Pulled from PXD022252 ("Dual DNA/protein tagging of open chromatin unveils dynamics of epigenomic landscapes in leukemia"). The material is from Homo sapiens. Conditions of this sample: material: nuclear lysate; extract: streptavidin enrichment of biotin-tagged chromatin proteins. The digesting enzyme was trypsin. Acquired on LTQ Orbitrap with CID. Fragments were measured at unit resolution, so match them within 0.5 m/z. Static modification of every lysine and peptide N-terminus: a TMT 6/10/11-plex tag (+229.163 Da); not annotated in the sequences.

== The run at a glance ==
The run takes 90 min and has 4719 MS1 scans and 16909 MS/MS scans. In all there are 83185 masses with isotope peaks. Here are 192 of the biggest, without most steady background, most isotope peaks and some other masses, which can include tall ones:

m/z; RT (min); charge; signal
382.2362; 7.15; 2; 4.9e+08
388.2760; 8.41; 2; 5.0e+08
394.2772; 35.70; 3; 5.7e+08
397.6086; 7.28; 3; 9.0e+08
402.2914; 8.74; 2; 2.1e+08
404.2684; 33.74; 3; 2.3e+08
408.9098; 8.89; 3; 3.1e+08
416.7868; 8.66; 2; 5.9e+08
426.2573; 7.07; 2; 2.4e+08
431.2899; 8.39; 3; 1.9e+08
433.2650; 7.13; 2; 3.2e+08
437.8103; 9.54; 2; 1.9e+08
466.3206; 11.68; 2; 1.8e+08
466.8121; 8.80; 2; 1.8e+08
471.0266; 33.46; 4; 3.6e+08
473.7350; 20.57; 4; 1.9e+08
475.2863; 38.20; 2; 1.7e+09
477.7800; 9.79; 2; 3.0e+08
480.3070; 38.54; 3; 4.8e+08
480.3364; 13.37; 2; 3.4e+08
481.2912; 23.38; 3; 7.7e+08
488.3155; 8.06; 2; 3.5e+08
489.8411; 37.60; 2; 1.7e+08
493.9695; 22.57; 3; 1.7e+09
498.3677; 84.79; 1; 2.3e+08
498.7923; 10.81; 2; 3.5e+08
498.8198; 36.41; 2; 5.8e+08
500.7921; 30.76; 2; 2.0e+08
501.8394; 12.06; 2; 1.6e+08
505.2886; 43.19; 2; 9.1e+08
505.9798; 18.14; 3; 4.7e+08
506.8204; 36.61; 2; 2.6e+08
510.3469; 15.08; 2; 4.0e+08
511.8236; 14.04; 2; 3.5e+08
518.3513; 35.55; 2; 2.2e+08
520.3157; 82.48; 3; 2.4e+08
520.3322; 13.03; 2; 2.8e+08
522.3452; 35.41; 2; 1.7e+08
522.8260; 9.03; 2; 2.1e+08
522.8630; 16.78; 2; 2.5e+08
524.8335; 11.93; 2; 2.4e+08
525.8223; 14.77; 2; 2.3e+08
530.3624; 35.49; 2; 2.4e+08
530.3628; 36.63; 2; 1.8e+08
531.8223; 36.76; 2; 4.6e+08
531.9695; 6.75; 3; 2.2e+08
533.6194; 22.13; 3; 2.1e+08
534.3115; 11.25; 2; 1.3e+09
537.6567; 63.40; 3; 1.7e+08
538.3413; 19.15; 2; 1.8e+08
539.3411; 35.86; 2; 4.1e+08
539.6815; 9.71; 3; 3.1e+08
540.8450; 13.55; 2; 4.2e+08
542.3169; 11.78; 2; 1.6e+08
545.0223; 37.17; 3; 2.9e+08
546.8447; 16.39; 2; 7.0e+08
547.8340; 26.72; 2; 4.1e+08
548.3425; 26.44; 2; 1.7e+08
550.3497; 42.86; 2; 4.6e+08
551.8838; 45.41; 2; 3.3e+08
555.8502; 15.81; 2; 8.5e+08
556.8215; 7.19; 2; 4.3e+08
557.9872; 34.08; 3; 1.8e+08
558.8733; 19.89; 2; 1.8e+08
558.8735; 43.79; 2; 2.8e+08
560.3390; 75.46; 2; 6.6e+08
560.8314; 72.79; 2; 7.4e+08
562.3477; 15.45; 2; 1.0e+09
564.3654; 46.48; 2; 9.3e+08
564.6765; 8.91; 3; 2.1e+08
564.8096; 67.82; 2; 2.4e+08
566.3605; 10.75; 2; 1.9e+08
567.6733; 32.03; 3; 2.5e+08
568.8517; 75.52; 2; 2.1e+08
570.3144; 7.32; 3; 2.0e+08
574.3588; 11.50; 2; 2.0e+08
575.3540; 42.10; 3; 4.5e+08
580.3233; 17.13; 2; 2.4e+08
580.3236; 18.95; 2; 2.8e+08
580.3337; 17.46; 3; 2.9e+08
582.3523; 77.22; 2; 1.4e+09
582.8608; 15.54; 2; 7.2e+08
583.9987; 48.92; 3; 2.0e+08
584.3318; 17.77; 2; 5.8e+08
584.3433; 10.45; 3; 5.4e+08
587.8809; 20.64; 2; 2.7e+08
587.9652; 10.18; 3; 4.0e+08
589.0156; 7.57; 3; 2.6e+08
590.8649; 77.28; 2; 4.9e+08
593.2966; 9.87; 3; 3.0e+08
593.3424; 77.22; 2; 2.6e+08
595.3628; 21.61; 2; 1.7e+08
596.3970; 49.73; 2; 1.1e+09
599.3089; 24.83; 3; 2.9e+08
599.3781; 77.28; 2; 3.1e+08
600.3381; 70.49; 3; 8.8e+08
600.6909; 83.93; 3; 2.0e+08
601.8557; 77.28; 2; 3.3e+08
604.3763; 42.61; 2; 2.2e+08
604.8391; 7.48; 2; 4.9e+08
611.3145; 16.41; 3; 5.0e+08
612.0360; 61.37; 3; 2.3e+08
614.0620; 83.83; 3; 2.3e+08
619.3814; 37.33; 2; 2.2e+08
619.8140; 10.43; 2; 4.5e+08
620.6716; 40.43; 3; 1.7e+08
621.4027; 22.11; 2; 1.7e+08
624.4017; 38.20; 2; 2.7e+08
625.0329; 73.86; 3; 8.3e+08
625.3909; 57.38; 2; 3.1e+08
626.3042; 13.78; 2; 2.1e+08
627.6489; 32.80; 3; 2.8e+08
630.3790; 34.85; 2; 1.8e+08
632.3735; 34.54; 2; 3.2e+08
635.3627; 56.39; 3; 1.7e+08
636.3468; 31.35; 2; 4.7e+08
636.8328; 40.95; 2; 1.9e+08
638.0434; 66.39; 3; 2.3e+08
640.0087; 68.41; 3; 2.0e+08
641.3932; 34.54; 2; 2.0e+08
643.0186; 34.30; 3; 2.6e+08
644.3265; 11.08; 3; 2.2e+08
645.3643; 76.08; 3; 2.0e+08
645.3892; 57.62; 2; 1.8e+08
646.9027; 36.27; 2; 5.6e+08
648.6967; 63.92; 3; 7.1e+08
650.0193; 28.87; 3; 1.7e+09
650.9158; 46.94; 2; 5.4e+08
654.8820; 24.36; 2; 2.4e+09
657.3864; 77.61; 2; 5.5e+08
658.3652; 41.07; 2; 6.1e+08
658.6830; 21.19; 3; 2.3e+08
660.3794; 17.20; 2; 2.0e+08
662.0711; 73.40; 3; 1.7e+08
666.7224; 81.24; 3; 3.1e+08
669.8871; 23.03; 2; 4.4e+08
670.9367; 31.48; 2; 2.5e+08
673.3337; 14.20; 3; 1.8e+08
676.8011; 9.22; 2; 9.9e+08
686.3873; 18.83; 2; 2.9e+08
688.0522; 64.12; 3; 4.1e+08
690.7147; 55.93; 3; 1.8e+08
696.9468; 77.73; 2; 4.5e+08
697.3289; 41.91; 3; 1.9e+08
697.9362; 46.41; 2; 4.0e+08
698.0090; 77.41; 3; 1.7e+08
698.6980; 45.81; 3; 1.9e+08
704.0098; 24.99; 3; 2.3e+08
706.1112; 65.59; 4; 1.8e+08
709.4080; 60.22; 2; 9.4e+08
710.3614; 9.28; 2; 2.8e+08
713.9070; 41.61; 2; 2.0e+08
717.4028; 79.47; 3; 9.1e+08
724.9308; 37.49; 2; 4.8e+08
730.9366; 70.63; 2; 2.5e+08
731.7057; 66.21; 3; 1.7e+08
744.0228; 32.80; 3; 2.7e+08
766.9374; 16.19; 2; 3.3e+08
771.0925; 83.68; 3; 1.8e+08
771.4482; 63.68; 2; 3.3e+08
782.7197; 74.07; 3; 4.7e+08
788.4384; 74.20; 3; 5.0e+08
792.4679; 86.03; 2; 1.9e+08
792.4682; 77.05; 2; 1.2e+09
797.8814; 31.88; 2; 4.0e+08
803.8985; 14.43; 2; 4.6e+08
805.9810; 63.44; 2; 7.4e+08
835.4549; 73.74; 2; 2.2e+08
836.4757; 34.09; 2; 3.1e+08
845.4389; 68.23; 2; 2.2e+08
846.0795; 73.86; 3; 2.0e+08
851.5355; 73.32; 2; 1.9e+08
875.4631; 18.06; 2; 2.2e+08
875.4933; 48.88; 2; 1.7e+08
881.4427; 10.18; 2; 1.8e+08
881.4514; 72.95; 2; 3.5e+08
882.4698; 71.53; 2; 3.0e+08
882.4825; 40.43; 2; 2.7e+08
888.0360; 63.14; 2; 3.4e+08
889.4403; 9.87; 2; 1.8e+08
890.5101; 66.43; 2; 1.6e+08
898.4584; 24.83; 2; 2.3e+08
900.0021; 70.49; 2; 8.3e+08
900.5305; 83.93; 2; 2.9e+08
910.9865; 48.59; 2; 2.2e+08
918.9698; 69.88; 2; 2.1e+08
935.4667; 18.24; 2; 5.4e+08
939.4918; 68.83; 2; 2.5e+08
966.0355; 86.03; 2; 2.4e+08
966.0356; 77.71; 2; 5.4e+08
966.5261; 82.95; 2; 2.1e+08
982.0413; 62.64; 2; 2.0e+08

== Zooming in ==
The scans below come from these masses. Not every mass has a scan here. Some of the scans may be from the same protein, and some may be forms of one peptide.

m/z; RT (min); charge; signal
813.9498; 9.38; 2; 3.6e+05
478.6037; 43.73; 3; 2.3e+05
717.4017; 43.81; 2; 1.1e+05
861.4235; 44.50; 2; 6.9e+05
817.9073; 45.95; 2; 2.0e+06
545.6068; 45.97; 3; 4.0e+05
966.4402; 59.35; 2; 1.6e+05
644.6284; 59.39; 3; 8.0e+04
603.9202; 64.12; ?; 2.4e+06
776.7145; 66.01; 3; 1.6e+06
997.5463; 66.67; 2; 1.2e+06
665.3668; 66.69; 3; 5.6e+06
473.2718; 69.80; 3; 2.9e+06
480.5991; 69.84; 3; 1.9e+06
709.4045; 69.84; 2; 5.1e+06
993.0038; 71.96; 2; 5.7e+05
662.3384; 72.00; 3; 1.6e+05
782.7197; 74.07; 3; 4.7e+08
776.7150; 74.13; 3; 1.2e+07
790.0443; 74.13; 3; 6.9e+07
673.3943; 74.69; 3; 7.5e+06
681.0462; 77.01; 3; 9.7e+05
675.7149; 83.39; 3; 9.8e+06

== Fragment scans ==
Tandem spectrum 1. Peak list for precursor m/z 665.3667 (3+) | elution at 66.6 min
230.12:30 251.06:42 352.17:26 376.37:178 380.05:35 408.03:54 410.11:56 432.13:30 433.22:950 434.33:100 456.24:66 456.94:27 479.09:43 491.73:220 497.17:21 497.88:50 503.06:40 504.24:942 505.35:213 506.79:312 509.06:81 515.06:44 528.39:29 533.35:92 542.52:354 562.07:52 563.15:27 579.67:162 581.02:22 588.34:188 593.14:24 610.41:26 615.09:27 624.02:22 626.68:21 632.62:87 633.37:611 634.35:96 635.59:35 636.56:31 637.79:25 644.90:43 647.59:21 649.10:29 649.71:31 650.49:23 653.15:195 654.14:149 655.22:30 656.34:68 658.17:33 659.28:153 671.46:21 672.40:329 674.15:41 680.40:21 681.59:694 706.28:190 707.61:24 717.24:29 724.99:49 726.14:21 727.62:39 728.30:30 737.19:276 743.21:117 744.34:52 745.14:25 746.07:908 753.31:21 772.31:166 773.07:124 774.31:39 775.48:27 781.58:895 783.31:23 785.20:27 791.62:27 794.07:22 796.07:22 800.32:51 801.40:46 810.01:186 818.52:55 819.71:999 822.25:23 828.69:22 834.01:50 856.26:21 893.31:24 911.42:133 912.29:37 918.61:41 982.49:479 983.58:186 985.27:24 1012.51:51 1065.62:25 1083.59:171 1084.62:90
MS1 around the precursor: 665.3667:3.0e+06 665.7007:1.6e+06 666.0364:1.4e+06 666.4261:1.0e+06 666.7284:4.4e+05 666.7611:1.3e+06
Ion assignments: y1 +K 376.37; y2 +G 433.22; y3 +A 504.24; y4 +E 633.37; y6 +N[+0.9840]Y 911.42; y7 +T 1012.51; y7^2+ 506.79; y8^2+ +Y 588.34; b4 706.28; b5 +I 819.71; b6 +Y 982.49; b6^2+ 491.73; b7 +T 1083.59; b7^2+ 542.52; b9^2+ +N[+0.9840]Y 681.59; b10^2+ +E 746.07; b11^2+ +A 781.58; b12^2+ +G 810.01; b7-18^2+ 533.35; b9-18^2+ 672.40; b11-18^2+ 772.31; parent-18^3+ 659.28; y2 M+1 434.33; y3 M+1 505.35; y4 M+1 634.35; y6 M+1 912.29; b6 M+1 983.58; b7 M+1 1084.62
Potential peptides:
- YISLIYTN[+0.9840]YEAGK, 98%
Protein: Glutathione S-transferase P (GSTP1, P09211)

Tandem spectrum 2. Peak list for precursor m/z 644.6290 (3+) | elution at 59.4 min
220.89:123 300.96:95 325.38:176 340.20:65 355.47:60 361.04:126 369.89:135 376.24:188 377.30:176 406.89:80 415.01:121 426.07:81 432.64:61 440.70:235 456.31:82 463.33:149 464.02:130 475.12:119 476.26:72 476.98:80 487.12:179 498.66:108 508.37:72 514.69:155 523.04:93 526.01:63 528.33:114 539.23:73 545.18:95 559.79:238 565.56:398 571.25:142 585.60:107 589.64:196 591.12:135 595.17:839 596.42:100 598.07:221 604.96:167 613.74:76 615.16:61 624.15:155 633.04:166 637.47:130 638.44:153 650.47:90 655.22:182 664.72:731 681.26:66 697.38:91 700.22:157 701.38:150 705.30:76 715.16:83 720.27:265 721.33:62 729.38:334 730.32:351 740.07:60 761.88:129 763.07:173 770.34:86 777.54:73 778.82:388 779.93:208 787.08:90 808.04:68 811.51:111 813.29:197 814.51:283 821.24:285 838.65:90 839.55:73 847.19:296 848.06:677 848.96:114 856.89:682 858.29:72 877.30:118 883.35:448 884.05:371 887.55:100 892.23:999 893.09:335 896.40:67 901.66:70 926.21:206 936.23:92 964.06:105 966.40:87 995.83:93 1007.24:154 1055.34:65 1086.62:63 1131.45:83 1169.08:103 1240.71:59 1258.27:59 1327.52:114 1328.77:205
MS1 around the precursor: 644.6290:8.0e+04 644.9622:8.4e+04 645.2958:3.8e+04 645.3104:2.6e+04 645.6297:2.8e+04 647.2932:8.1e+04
Ion assignments: y5 508.37; y9 877.30; b4 650.47; b5 +Y 813.29; b7 +LE 1055.34; b8^2+ +N 585.60; b9^2+ +G 613.74; b10 +T 1327.52; b10^2+ 664.72; b12^2+ +PD 770.34; b13^2+ +T 821.24; b14^2+ +A 856.89; b15^2+ +A 892.23
Potential peptides:
- ASMMYLENGTPDTAAM, 90%
Protein: Gamma-soluble NSF attachment protein (NAPG, Q99747)

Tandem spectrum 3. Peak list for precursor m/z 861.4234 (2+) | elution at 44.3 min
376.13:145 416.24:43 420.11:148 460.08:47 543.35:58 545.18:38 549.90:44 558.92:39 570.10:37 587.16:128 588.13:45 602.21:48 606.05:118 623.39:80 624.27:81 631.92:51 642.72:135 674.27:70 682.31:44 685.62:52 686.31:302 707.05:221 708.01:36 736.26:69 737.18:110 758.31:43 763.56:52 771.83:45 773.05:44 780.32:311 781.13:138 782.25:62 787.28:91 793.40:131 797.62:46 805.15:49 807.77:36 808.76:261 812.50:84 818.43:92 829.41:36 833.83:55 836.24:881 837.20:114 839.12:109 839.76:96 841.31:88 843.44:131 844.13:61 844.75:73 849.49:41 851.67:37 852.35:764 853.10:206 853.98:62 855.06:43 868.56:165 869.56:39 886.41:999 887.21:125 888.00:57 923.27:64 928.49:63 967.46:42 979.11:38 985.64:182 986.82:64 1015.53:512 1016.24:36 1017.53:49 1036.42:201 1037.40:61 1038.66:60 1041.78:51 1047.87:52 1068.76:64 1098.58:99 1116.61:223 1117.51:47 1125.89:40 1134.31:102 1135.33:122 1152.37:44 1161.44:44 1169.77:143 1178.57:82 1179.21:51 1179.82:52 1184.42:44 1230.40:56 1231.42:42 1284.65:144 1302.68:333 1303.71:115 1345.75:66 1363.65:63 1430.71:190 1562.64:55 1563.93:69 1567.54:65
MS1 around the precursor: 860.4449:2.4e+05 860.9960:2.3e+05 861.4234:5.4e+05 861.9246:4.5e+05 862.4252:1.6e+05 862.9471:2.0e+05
Ion assignments: y4 420.11; y5 +W 606.05; y7 +ET 836.24; y9 +TV 1036.42; y10 +V 1135.33; y12 +EV 1363.65; b3 +EEV 587.16; b4 +V 686.31; b5 +T 787.28; b6 +V 886.41; b7 +E 1015.53; b8 +T 1116.61; b9 +W 1302.68; b10 +Q 1430.71; b8-18 1098.58; b9-18 1284.65; parent-18^2+ 852.35; y7 M+1 837.20; y9 M+1 1037.40; b9 M+1 1303.71
Potential peptides:
- EEVVTVETWQEGS, 99%
Protein: Glutathione S-transferase P (GSTP1, P09211)

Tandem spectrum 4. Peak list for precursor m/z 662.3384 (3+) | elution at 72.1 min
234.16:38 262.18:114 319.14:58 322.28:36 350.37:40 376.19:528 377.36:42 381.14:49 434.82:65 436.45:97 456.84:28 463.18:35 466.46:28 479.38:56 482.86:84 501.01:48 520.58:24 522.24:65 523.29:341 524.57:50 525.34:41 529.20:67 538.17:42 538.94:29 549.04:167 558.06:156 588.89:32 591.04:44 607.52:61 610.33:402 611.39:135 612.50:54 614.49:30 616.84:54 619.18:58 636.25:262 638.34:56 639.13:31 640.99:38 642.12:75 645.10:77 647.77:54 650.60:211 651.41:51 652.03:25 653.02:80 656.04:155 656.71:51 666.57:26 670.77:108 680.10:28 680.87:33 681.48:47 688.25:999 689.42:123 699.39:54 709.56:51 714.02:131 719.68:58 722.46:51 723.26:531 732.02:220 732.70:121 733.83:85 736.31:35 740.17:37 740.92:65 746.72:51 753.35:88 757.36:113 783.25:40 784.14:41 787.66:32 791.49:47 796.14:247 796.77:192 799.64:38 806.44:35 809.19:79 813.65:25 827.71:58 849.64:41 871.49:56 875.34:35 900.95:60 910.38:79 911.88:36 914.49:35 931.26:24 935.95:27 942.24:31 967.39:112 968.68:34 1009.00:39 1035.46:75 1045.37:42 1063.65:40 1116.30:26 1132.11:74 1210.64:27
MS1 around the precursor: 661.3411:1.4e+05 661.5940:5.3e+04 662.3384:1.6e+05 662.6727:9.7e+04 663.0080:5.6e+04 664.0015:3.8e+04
Ion assignments: y1 +K 376.19; y2 +F 523.29; y2^2+ 262.18; y3 +S 610.33; y4 +F 757.36; y5 +N 871.49; y5^2+ 436.45; y8^2+ +TGF 588.89; b6 910.38; b7 +G 967.39; b8^2+ +F 558.06; b10^2+ +NF 688.25; b11^2+ +S 732.02; b11-18^2+ 723.26; y1 M+1 377.36; y3 M+1 611.39
Potential peptides:
- FDESTTGFNFSFK, 99%
Protein: RANBP2-like and GRIP domain-containing protein 1 (RGPD1, P0DJD0) (or a close relative)

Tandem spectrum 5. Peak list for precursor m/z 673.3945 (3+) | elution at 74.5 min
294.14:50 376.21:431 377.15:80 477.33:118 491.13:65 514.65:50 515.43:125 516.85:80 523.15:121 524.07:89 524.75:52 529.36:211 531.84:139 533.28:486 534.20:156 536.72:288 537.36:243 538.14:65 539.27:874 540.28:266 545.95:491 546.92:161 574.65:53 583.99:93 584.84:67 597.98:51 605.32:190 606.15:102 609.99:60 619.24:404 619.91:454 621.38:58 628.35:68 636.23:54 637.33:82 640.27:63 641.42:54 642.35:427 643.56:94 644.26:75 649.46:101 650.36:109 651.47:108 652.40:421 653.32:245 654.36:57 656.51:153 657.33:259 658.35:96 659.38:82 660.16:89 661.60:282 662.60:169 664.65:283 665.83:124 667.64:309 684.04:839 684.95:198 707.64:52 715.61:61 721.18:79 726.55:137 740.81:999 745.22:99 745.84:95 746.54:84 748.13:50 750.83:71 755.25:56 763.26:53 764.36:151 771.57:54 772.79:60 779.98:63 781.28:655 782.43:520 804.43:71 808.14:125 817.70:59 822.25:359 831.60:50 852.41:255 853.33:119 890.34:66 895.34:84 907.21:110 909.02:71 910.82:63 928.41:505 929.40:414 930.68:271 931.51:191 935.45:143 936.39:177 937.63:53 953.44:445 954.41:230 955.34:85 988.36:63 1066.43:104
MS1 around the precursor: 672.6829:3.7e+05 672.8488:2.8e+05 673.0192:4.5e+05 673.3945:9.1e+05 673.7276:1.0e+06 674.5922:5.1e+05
Ion assignments: y1 +K 376.21; y2 +Y 539.27; y3 +L 652.40; y4 +E 781.28; y5 +F 928.41; y6^2+ +H 533.28; y7^2+ +T 583.99; y8^2+ +L 640.27; y10^2+ +LP 745.84; b3 +AVE 529.36; b4 +L 642.35; b6 +PL 852.41; b7 +T 953.44; b7^2+ 477.33; b8^2+ +H 545.95; b9^2+ +F 619.24; b10^2+ +E 684.04; b11^2+ +L 740.81; b12^2+ +Y 822.25; y4-17 764.36; b7-18 935.45; b8-18^2+ 536.72; parent-18^3+ 667.64; y1 M+1 377.15; y2 M+1 540.28; b6 M+1 853.33; b7 M+1 954.41
Potential peptides:
- AVELPLTHFELYK, 99%
Protein: 26S proteasome regulatory subunit 6B (PSMC4, P43686)

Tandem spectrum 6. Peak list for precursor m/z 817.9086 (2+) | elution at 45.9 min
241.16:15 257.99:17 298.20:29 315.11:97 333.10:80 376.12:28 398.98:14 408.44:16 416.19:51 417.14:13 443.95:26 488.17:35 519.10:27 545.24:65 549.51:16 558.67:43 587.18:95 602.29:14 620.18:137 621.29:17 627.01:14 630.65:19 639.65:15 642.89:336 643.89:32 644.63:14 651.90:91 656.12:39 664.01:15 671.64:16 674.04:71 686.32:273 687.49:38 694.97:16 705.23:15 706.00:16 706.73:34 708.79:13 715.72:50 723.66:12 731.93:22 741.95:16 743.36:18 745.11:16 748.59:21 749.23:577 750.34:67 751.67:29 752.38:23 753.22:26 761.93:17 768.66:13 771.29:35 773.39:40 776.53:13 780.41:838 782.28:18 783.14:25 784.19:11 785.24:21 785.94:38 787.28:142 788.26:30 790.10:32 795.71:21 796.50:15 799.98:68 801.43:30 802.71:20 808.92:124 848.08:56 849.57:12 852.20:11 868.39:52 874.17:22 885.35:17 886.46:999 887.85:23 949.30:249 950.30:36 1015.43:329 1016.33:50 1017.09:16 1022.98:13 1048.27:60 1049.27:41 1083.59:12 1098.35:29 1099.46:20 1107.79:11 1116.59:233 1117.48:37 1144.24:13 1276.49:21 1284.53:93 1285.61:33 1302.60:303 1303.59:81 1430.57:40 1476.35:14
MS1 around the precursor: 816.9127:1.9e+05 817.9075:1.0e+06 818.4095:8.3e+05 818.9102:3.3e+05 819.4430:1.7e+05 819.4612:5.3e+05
Against scan 3, this peptide measures about 87.03 Da lighter. The peaks in common include that scan's b3, b4, b5, b6, b7, b8, b9 and b10. Shifted by that mass: that scan's y4 to 333.10 (y3 here), y5 to 519.10 (y4 here), y7 to 749.23 (y6 here), y9 to 949.30 (y8 here), y12 to 1276.49 (y11 here).
Ion assignments: y3 +QEG 333.10; y4 +W 519.10; y5 +T 620.18; y6 +E 749.23; y8 +TV 949.30; y11 +EVV 1276.49; b2 +EE 488.17; b3 +V 587.18; b4 +V 686.32; b5 +T 787.28; b6 +V 886.46; b7 +E 1015.43; b8 +T 1116.59; b9 +W 1302.60; b10 +Q 1430.57; y3-18 315.11; b6-18 868.39; b9-18 1284.53; parent-18^2+ 808.92; y5 M+1 621.29; b4 M+1 687.49; y6 M+1 750.34; b5 M+1 788.26; y8 M+1 950.30; b7 M+1 1016.33; b8 M+1 1117.48; b9 M+1 1303.59
Potential peptides:
- EEVVTVETWQEG, 99%
Protein: Glutathione S-transferase P (GSTP1, P09211)

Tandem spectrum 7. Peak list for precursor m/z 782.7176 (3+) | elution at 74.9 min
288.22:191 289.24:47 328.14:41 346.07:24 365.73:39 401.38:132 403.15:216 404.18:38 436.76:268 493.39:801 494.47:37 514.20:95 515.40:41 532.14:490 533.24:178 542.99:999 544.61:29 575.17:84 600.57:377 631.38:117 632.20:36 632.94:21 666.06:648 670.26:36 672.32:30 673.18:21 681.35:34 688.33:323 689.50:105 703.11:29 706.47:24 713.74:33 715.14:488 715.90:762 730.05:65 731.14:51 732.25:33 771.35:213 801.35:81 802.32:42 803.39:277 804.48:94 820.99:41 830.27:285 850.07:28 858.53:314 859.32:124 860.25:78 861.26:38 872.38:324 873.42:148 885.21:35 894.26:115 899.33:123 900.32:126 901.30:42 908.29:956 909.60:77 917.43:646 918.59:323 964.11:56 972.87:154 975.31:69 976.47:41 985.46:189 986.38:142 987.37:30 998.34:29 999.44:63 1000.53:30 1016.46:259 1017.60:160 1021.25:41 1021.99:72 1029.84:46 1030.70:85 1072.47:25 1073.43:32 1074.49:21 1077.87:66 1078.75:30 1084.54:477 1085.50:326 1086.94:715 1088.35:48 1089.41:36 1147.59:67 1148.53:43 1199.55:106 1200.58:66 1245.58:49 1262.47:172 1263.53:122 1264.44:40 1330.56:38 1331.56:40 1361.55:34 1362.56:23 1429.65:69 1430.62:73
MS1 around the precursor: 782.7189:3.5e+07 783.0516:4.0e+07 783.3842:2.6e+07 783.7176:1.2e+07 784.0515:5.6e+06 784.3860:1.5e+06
Ion assignments: y2 +LR 288.22; y3 +D 403.15; y4 +E 532.14; y5 +V 631.38; y6 +G 688.33; y7 +D 803.39; y8 +N 917.43; y9 +V 1016.46; y10 +M 1147.59; y11 +D 1262.47; y12 +V 1361.55; y12^2+ 681.35; b5 801.35; b5^2+ 401.38; b6 +A 872.38; b6^2+ 436.76; b7 +L 985.46; b7^2+ 493.39; b8 +V 1084.54; b8^2+ 542.99; b9 +D 1199.55; b9^2+ 600.57; b10 +M 1330.56; b10^2+ 666.06; b11 +V 1429.65; b11^2+ 715.14; b13^2+ +ND 830.27; b14^2+ +G 858.53; b15^2+ +V 908.29; b16^2+ +E 972.87; b18^2+ +DL 1086.94; y4-18 514.20; y8-17 900.32; y9-17 999.44; y3 M+1 404.18; y4-18 M+1 515.40; y4 M+1 533.24; y5 M+1 632.20; y6 M+1 689.50; b5 M+1 802.32; y7 M+1 804.48; y8-17 M+1 901.30; y8 M+1 918.59; b7 M+1 986.38; y9-17 M+1 1000.53; y9 M+1 1017.60; b8 M+1 1085.50; y10 M+1 1148.53; b9 M+1 1200.58; y11 M+1 1263.53; b10 M+1 1331.56; y12 M+1 1362.56; b11 M+1 1430.62
Potential peptides:
- DQQEAALVDMVNDGVEDLR, 99%
Protein: Glutathione S-transferase P (GSTP1, P09211)

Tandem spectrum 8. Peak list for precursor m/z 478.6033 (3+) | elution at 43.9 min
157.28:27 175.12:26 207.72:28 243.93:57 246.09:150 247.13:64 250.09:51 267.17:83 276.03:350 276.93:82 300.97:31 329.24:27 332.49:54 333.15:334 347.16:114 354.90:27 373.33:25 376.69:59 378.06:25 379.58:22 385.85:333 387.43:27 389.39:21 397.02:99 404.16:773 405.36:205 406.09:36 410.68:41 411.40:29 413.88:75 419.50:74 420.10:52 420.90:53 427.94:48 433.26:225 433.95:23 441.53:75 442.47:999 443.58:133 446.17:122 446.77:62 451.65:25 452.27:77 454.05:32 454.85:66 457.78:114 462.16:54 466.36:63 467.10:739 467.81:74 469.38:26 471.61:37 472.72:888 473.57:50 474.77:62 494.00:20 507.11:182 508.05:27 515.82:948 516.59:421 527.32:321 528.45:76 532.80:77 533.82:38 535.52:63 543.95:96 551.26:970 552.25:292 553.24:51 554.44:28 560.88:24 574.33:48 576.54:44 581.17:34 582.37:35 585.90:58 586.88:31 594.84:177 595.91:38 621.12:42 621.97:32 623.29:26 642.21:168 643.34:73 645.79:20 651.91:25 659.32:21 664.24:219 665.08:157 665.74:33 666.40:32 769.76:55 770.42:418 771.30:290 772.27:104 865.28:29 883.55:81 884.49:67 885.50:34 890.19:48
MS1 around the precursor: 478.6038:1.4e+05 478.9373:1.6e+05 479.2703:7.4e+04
Ion assignments: y1 +R 175.12; y2 +A 246.09; y3 +T 347.16; y4 +G 404.16; y5 +M[+15.9949] 551.26; y5^2+ 276.03; y6 +L 664.24; y6^2+ 333.15; y7^2+ +Q 397.02; b3 +ALL 527.32; b4 +D 642.21; b5 +Q 770.42; b5^2+ 385.85; b6 +L 883.55; b6^2+ 442.47; b7^2+ +M[+15.9949] 515.82; b9^2+ +GT 594.84; y5-18^2+ 267.17; b6-18^2+ 433.26; parent-18^3+ 472.72; b3 M+1 528.45; y5 M+1 552.25; b4 M+1 643.34
Potential peptides:
- ALLDQLM[+15.9949]GTAR, 99%
Protein: Putative RNA-binding protein Luc7-like 1 (LUC7L, Q9NQ29)

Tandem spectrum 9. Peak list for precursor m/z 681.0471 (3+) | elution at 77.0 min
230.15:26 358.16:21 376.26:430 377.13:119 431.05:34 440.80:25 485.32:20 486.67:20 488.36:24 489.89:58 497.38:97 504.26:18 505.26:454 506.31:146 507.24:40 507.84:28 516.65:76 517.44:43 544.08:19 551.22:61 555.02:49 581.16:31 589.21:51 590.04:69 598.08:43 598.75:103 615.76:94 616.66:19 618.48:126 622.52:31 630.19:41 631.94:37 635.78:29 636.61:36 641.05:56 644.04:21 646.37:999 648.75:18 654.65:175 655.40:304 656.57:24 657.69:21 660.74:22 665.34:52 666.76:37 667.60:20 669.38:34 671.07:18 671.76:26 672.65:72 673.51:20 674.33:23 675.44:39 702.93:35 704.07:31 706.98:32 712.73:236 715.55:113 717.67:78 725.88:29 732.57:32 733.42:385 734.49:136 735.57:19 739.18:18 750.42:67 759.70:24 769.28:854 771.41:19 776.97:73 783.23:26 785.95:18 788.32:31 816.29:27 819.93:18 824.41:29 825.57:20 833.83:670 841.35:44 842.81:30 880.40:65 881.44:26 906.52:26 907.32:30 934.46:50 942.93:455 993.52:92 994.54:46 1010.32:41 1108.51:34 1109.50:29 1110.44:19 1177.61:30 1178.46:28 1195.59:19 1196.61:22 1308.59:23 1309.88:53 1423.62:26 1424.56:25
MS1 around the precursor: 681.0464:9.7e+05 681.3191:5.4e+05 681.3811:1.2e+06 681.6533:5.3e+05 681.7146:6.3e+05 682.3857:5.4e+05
Ion assignments: y1 +K 376.26; y2 +E 505.26; y3 +L 618.48; y4 +D 733.42; b5 880.40; b6 +I 993.52; b6^2+ 497.38; b7 +D 1108.51; b8 +S 1195.59; b8^2+ 598.75; b10^2+ +ID 712.73; b11^2+ +L 769.28; b12^2+ +E 833.83; y4-18 715.55; b8-18 1177.61; b9^2+ or y9-17^2+ 654.65; y1 M+1 377.13; y2 M+1 506.31; y4 M+1 734.49; b5 M+1 881.44; b6 M+1 994.54; b7 M+1 1109.50
Potential peptides:
- LNLM[+15.9949]YIDSIDLEK, 99%
Protein: CTP synthase 2 (CTPS2, Q9NRF8)

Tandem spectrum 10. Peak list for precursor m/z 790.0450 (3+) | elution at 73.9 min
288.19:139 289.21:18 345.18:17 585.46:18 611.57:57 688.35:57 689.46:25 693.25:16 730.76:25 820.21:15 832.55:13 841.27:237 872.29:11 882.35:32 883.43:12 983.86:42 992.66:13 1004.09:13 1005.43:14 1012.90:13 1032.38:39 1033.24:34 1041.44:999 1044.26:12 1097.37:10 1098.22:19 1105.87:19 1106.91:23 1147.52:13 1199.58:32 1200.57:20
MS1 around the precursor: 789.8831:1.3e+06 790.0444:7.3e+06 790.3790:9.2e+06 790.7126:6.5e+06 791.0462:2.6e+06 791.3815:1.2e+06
Ion assignments: y2 +LR 288.19; y6 688.35; y10 1147.52; b9^2+ 611.57; b13^2+ 841.27; b16^2+ +GVE 983.86; b17^2+ +D 1041.44; y6 M+1 689.46
Potential peptides:
- DQQEAALVDMVNDGVEDLR + a sodium ion in place of a proton (+21.982 Da) (site open), 40%
Protein: Glutathione S-transferase P (GSTP1, P09211), if the peptide is right

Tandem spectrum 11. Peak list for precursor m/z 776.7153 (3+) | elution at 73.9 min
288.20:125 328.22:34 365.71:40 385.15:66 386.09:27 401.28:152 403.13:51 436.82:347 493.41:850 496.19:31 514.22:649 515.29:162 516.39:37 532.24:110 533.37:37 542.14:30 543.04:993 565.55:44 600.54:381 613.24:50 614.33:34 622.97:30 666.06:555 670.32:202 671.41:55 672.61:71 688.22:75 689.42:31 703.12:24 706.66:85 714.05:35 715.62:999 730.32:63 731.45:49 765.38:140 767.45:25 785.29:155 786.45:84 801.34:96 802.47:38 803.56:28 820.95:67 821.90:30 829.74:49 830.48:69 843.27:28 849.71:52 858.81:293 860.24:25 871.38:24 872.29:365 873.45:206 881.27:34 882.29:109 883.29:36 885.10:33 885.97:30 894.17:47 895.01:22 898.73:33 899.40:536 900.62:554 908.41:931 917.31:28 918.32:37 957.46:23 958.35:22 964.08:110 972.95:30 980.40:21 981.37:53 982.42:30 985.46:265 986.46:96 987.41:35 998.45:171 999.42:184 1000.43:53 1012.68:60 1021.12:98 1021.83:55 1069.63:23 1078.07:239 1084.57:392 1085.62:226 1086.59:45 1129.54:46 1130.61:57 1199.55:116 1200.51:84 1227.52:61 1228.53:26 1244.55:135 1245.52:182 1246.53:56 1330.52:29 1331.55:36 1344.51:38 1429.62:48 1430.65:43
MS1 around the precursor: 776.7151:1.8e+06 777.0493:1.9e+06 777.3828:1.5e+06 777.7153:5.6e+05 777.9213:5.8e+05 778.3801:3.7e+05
Ion assignments: -
Potential peptides: unidentified

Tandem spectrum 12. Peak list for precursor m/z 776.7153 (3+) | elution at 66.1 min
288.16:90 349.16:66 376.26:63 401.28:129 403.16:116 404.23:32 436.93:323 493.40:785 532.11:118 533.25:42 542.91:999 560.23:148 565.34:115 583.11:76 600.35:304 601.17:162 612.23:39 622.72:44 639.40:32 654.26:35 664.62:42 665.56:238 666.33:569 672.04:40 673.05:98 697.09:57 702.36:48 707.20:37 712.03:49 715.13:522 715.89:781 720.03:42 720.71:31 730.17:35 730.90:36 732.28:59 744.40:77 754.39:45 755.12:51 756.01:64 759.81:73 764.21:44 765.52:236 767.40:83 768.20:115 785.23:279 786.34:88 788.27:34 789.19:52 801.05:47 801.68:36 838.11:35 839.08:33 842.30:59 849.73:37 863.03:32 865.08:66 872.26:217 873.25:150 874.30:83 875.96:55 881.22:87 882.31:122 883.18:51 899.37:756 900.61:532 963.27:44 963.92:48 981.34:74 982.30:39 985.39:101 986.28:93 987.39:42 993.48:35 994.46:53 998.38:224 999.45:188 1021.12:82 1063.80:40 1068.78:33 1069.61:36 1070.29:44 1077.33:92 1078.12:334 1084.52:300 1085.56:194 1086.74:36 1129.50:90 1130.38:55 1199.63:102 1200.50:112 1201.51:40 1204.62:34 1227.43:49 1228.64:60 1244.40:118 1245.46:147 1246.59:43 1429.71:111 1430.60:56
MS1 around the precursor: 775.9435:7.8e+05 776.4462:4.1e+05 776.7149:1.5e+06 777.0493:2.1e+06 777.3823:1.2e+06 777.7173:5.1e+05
Compared with scan 7, this peptide measures about 18.01 Da lighter. Shared peaks include that scan's b8^2+, b9, b9^2+, b11, b11^2+, y2, y3 and y4. Shifted by that mass: that scan's y7 to 785.23, y8 to 899.37, y9 to 998.38, y10 to 1129.50, y11 to 1244.40.
Ion assignments: y2 +LR 288.16; y3 +D 403.16; y4 +E 532.11; y7 +D[-18.0106]GV 785.23; y8 +N 899.37; y9 +V 998.38; y10 +M 1129.50; y10^2+ 565.34; y11 +D 1244.40; y11^2+ 622.72; y14^2+ +ALV 764.21; b4 730.17; b5^2+ +A 401.28; b6 +A 872.26; b7 +L 985.39; b7^2+ 493.40; b8 +V 1084.52; b8^2+ 542.91; b9 +D 1199.63; b9^2+ 600.35; b10^2+ +M 665.56; b11 +V 1429.71; b11^2+ 715.13; b17^2+ 1021.12; b18^2+ +L 1077.33; y7-17 768.20; y8-18 881.22; y8-17 882.31; y9-17 981.34; y11-17 1227.43; y3 M+1 404.23; y4 M+1 533.25; y7 M+1 786.34; b6 M+1 873.25; y8-17 M+1 883.18; y9-17 M+1 982.30; b8 M+1 1085.56; y10 M+1 1130.38; b11 M+1 1430.60
Potential peptides:
- DQQEAALVDMVND[-18.0106]GVEDLR, 75%
- DQQEAALVDMVNDGVE[-18.0106]DLR, 10%
Protein: Glutathione S-transferase P (GSTP1, P09211)

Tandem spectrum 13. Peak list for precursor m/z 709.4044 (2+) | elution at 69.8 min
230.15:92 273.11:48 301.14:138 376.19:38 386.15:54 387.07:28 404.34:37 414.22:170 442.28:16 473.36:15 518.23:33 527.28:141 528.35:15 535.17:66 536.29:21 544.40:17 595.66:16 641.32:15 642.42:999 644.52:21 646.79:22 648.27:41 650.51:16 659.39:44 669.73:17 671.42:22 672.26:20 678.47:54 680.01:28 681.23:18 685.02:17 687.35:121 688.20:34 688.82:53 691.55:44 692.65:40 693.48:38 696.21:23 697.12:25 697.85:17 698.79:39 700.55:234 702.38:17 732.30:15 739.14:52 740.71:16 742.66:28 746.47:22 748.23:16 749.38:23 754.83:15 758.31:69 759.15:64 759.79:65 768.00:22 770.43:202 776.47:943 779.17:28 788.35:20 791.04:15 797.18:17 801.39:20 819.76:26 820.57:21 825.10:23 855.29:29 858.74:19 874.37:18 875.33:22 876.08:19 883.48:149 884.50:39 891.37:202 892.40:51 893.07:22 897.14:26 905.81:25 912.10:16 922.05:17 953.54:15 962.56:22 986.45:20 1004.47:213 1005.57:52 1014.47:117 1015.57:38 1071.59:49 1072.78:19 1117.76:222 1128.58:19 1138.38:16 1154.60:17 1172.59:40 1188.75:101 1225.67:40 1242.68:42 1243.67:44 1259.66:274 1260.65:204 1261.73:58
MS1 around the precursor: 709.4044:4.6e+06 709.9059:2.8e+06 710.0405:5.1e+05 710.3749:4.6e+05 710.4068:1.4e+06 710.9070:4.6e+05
Compared with scan 8, this peptide measures about 15.99 Da lighter. Shared peaks include that scan's b3, b4, b5 and b6. Moved by the same mass: that scan's y5 to 535.17, y6 to 648.27.
Ion assignments: y5 535.17; y6 +L 648.27; y7 +Q 776.47; y8 +D 891.37; y9 +L 1004.47; b1 +A 301.14; b2 +L 414.22; b3 +L 527.28; b4 +D 642.42; b5 +Q 770.43; b6 +L 883.48; b7 +M 1014.47; b8 +G 1071.59; b9 +T 1172.59; b10 +A 1243.67; y5-17 518.23; y7-18 758.31; b10-18 1225.67; a1 273.11; parent-18^2+ 700.55; b3 M+1 528.35; y5 M+1 536.29; b6 M+1 884.50; y8 M+1 892.40; y9 M+1 1005.57; b7 M+1 1015.57; b8 M+1 1072.78
Potential peptides:
- ALLDQLMGTAR, 99%
Protein: Putative RNA-binding protein Luc7-like 1 (LUC7L, Q9NQ29)

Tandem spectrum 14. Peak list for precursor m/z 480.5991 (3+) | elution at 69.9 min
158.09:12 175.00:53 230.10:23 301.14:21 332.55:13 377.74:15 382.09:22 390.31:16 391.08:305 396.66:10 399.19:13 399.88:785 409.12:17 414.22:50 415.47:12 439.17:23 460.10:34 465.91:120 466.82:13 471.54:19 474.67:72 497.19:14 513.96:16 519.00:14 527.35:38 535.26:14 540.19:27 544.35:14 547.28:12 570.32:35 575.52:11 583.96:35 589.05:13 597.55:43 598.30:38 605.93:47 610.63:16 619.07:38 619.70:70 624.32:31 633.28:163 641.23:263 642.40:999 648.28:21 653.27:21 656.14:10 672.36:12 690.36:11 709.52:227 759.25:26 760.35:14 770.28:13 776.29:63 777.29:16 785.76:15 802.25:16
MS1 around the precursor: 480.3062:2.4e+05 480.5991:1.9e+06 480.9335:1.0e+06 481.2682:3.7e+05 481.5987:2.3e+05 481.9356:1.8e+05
Ion assignments: y1 +R 175.00; y6 648.28; y7 +Q 776.29; y10^2+ +LLD[+21.9819] 570.32; b1 +A 301.14; b2 +L 414.22; b3 +L 527.35; b10^2+ 633.28; b10-18^2+ 624.32; parent-18^3+ 474.67; y7 M+1 777.29
Potential peptides:
- ALLDQLMGTAR, carrying a sodium ion in place of a proton (+21.982 Da) at an undetermined site, 40%
Protein: Putative RNA-binding protein Luc7-like 1 (LUC7L, Q9NQ29), if the peptide is right

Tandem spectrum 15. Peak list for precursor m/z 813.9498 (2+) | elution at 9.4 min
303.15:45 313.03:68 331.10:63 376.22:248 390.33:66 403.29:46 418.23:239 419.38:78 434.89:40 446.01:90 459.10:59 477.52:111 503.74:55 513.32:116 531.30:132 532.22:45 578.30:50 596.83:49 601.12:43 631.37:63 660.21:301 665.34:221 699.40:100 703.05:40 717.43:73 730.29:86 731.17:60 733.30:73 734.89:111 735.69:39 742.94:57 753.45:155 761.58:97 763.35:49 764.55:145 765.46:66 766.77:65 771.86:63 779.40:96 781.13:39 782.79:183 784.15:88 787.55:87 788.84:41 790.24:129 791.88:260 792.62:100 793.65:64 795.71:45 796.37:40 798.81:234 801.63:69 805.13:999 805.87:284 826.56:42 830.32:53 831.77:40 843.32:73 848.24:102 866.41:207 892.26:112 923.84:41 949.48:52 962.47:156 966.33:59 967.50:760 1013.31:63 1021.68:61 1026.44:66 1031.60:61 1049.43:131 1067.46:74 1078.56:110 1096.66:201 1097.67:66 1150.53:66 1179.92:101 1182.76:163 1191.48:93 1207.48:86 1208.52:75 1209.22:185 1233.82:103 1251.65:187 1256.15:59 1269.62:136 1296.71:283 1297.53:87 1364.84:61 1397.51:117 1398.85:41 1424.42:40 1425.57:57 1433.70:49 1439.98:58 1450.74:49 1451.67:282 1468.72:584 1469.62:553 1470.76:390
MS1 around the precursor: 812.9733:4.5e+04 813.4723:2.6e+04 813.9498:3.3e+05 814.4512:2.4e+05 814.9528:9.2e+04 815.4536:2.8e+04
Ion assignments: y1 +K 376.22; y3 +TT 578.30; y4 +S 665.34; y5 +N 779.40; y6 +S 866.41; y7 +T 967.50; y8 +E 1096.66; y10 +SL 1296.71; b1 +T 331.10; b2 +S 418.23; b3 +L 531.30; b4 +E 660.21; b7 +TSN 962.47; b8 +S 1049.43; b9 +T 1150.53; b10 +T 1251.65; y7-18 949.48; y8-18 1078.56; b3-18 513.32; b6-18 830.32; b8-18 1031.60; a1 303.15; parent-18^2+ 805.13; b2 M+1 419.38; b3 M+1 532.22; y8 M+1 1097.67; y10 M+1 1297.53
Potential peptides:
- TSLETSNSTTK, 99%
Protein: tRNA:m(4)X modification enzyme TRM13 homolog (TRMT13, Q9NUP7)

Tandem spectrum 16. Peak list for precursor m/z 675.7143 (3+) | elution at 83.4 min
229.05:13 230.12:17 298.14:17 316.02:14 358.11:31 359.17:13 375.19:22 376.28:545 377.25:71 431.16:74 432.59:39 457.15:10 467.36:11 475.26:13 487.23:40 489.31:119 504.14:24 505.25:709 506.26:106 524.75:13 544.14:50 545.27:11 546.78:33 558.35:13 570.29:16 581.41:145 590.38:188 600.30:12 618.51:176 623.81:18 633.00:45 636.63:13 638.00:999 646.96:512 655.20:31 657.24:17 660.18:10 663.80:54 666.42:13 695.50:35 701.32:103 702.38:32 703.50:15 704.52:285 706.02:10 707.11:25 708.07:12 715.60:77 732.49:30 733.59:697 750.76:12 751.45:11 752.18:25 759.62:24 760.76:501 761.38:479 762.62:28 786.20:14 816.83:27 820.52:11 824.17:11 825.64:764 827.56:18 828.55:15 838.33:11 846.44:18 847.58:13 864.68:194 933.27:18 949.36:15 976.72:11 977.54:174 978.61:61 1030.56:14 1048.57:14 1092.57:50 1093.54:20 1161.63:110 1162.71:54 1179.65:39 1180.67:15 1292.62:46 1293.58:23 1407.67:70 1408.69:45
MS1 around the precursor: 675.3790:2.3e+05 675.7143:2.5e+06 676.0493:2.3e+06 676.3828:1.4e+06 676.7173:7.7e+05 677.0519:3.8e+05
Compared with scan 9, this peptide measures about 16.00 Da lighter. The peaks in common include scan 9's y1, y2, y3 and y4. Moved by the same mass, divided by the ion's charge: that scan's b6 to 977.54, b6^2+ to 489.31, b7 to 1092.57, b8 to 1179.65, b8^2+ to 590.38.
Ion assignments: y1 +K 376.28; y2 +E 505.25; y3 +L 618.51; y4 +D 733.59; y7 +DSI 1048.57; y8 +I 1161.63; b4 701.32; b6 +YI 977.54; b6^2+ 489.31; b7 +D 1092.57; b7^2+ 546.78; b8 +S 1179.65; b8^2+ 590.38; b9 +I 1292.62; b9^2+ 646.96; b10 +D 1407.67; b10^2+ 704.52; b11^2+ +L 760.76; b12^2+ +E 825.64; y2-18 487.23; b9-18^2+ 638.00; b10-18^2+ 695.50; y8^2+ or b8-18^2+ 581.41; y1 M+1 377.25; y2 M+1 506.26; b4 M+1 702.38; b6 M+1 978.61; b7 M+1 1093.54; y8 M+1 1162.71; b8 M+1 1180.67; b9 M+1 1293.58; b10 M+1 1408.69
Potential peptides:
- LNLMYIDSIDLEK, 99%
Protein: CTP synthase 2 (CTPS2, Q9NRF8)

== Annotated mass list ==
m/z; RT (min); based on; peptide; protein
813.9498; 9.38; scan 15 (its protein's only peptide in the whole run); TSLETSNSTTK; TRMT13 (rests on one peptide)
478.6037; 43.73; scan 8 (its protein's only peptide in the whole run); ALLDQLM[+15.9949]GTAR; LUC7L (rests on one peptide)
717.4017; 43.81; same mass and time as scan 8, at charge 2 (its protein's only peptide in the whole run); ALLDQLM[+15.9949]GTAR; LUC7L (rests on one peptide)
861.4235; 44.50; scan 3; EEVVTVETWQEGS; GSTP1
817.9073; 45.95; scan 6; EEVVTVETWQEG; GSTP1
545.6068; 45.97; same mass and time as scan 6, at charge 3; EEVVTVETWQEG; GSTP1
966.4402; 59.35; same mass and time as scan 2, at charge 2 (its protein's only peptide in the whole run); ASMMYLENGTPDTAAM; NAPG (rests on one peptide)
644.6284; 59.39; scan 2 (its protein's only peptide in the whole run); ASMMYLENGTPDTAAM; NAPG (rests on one peptide)
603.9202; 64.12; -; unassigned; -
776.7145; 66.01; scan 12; DQQEAALVDMVND[-18.0106]GVEDLR (site uncertain); GSTP1
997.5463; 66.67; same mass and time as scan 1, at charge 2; YISLIYTN[+0.9840]YEAGK; GSTP1
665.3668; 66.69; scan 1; YISLIYTN[+0.9840]YEAGK; GSTP1
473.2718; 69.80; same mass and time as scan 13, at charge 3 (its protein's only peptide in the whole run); ALLDQLMGTAR; LUC7L (rests on one peptide)
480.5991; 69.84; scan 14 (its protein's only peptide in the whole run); ALLDQLMGTAR with a sodium ion in place of a proton (+21.982 Da) (unlocalised) (only a guess); LUC7L, if the peptide is right (rests on one peptide)
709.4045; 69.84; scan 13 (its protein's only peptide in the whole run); ALLDQLMGTAR; LUC7L (rests on one peptide)
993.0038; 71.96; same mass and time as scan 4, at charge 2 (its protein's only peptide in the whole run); FDESTTGFNFSFK; RGPD1 (or a close relative) (rests on one peptide)
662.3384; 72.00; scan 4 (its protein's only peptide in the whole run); FDESTTGFNFSFK; RGPD1 (or a close relative) (rests on one peptide)
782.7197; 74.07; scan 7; DQQEAALVDMVNDGVEDLR; GSTP1
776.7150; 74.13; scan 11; unassigned; -
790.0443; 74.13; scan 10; DQQEAALVDMVNDGVEDLR and a sodium ion in place of a proton (+21.982 Da), position not fixed by the fragments (only a guess); GSTP1, if the peptide is right
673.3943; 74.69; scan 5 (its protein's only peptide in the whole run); AVELPLTHFELYK; PSMC4 (rests on one peptide)
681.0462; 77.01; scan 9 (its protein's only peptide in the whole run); LNLM[+15.9949]YIDSIDLEK; CTPS2 (rests on one peptide)
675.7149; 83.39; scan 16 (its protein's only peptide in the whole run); LNLMYIDSIDLEK; CTPS2 (rests on one peptide)

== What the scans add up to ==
- Scans 1, 3, 6, 7 and 12: 4 peptides of Glutathione S-transferase P (GSTP1, P09211). These scans cover residues 31-43, 83-101 and 104-116 of its 210 residues. Scan 10 may belong here too.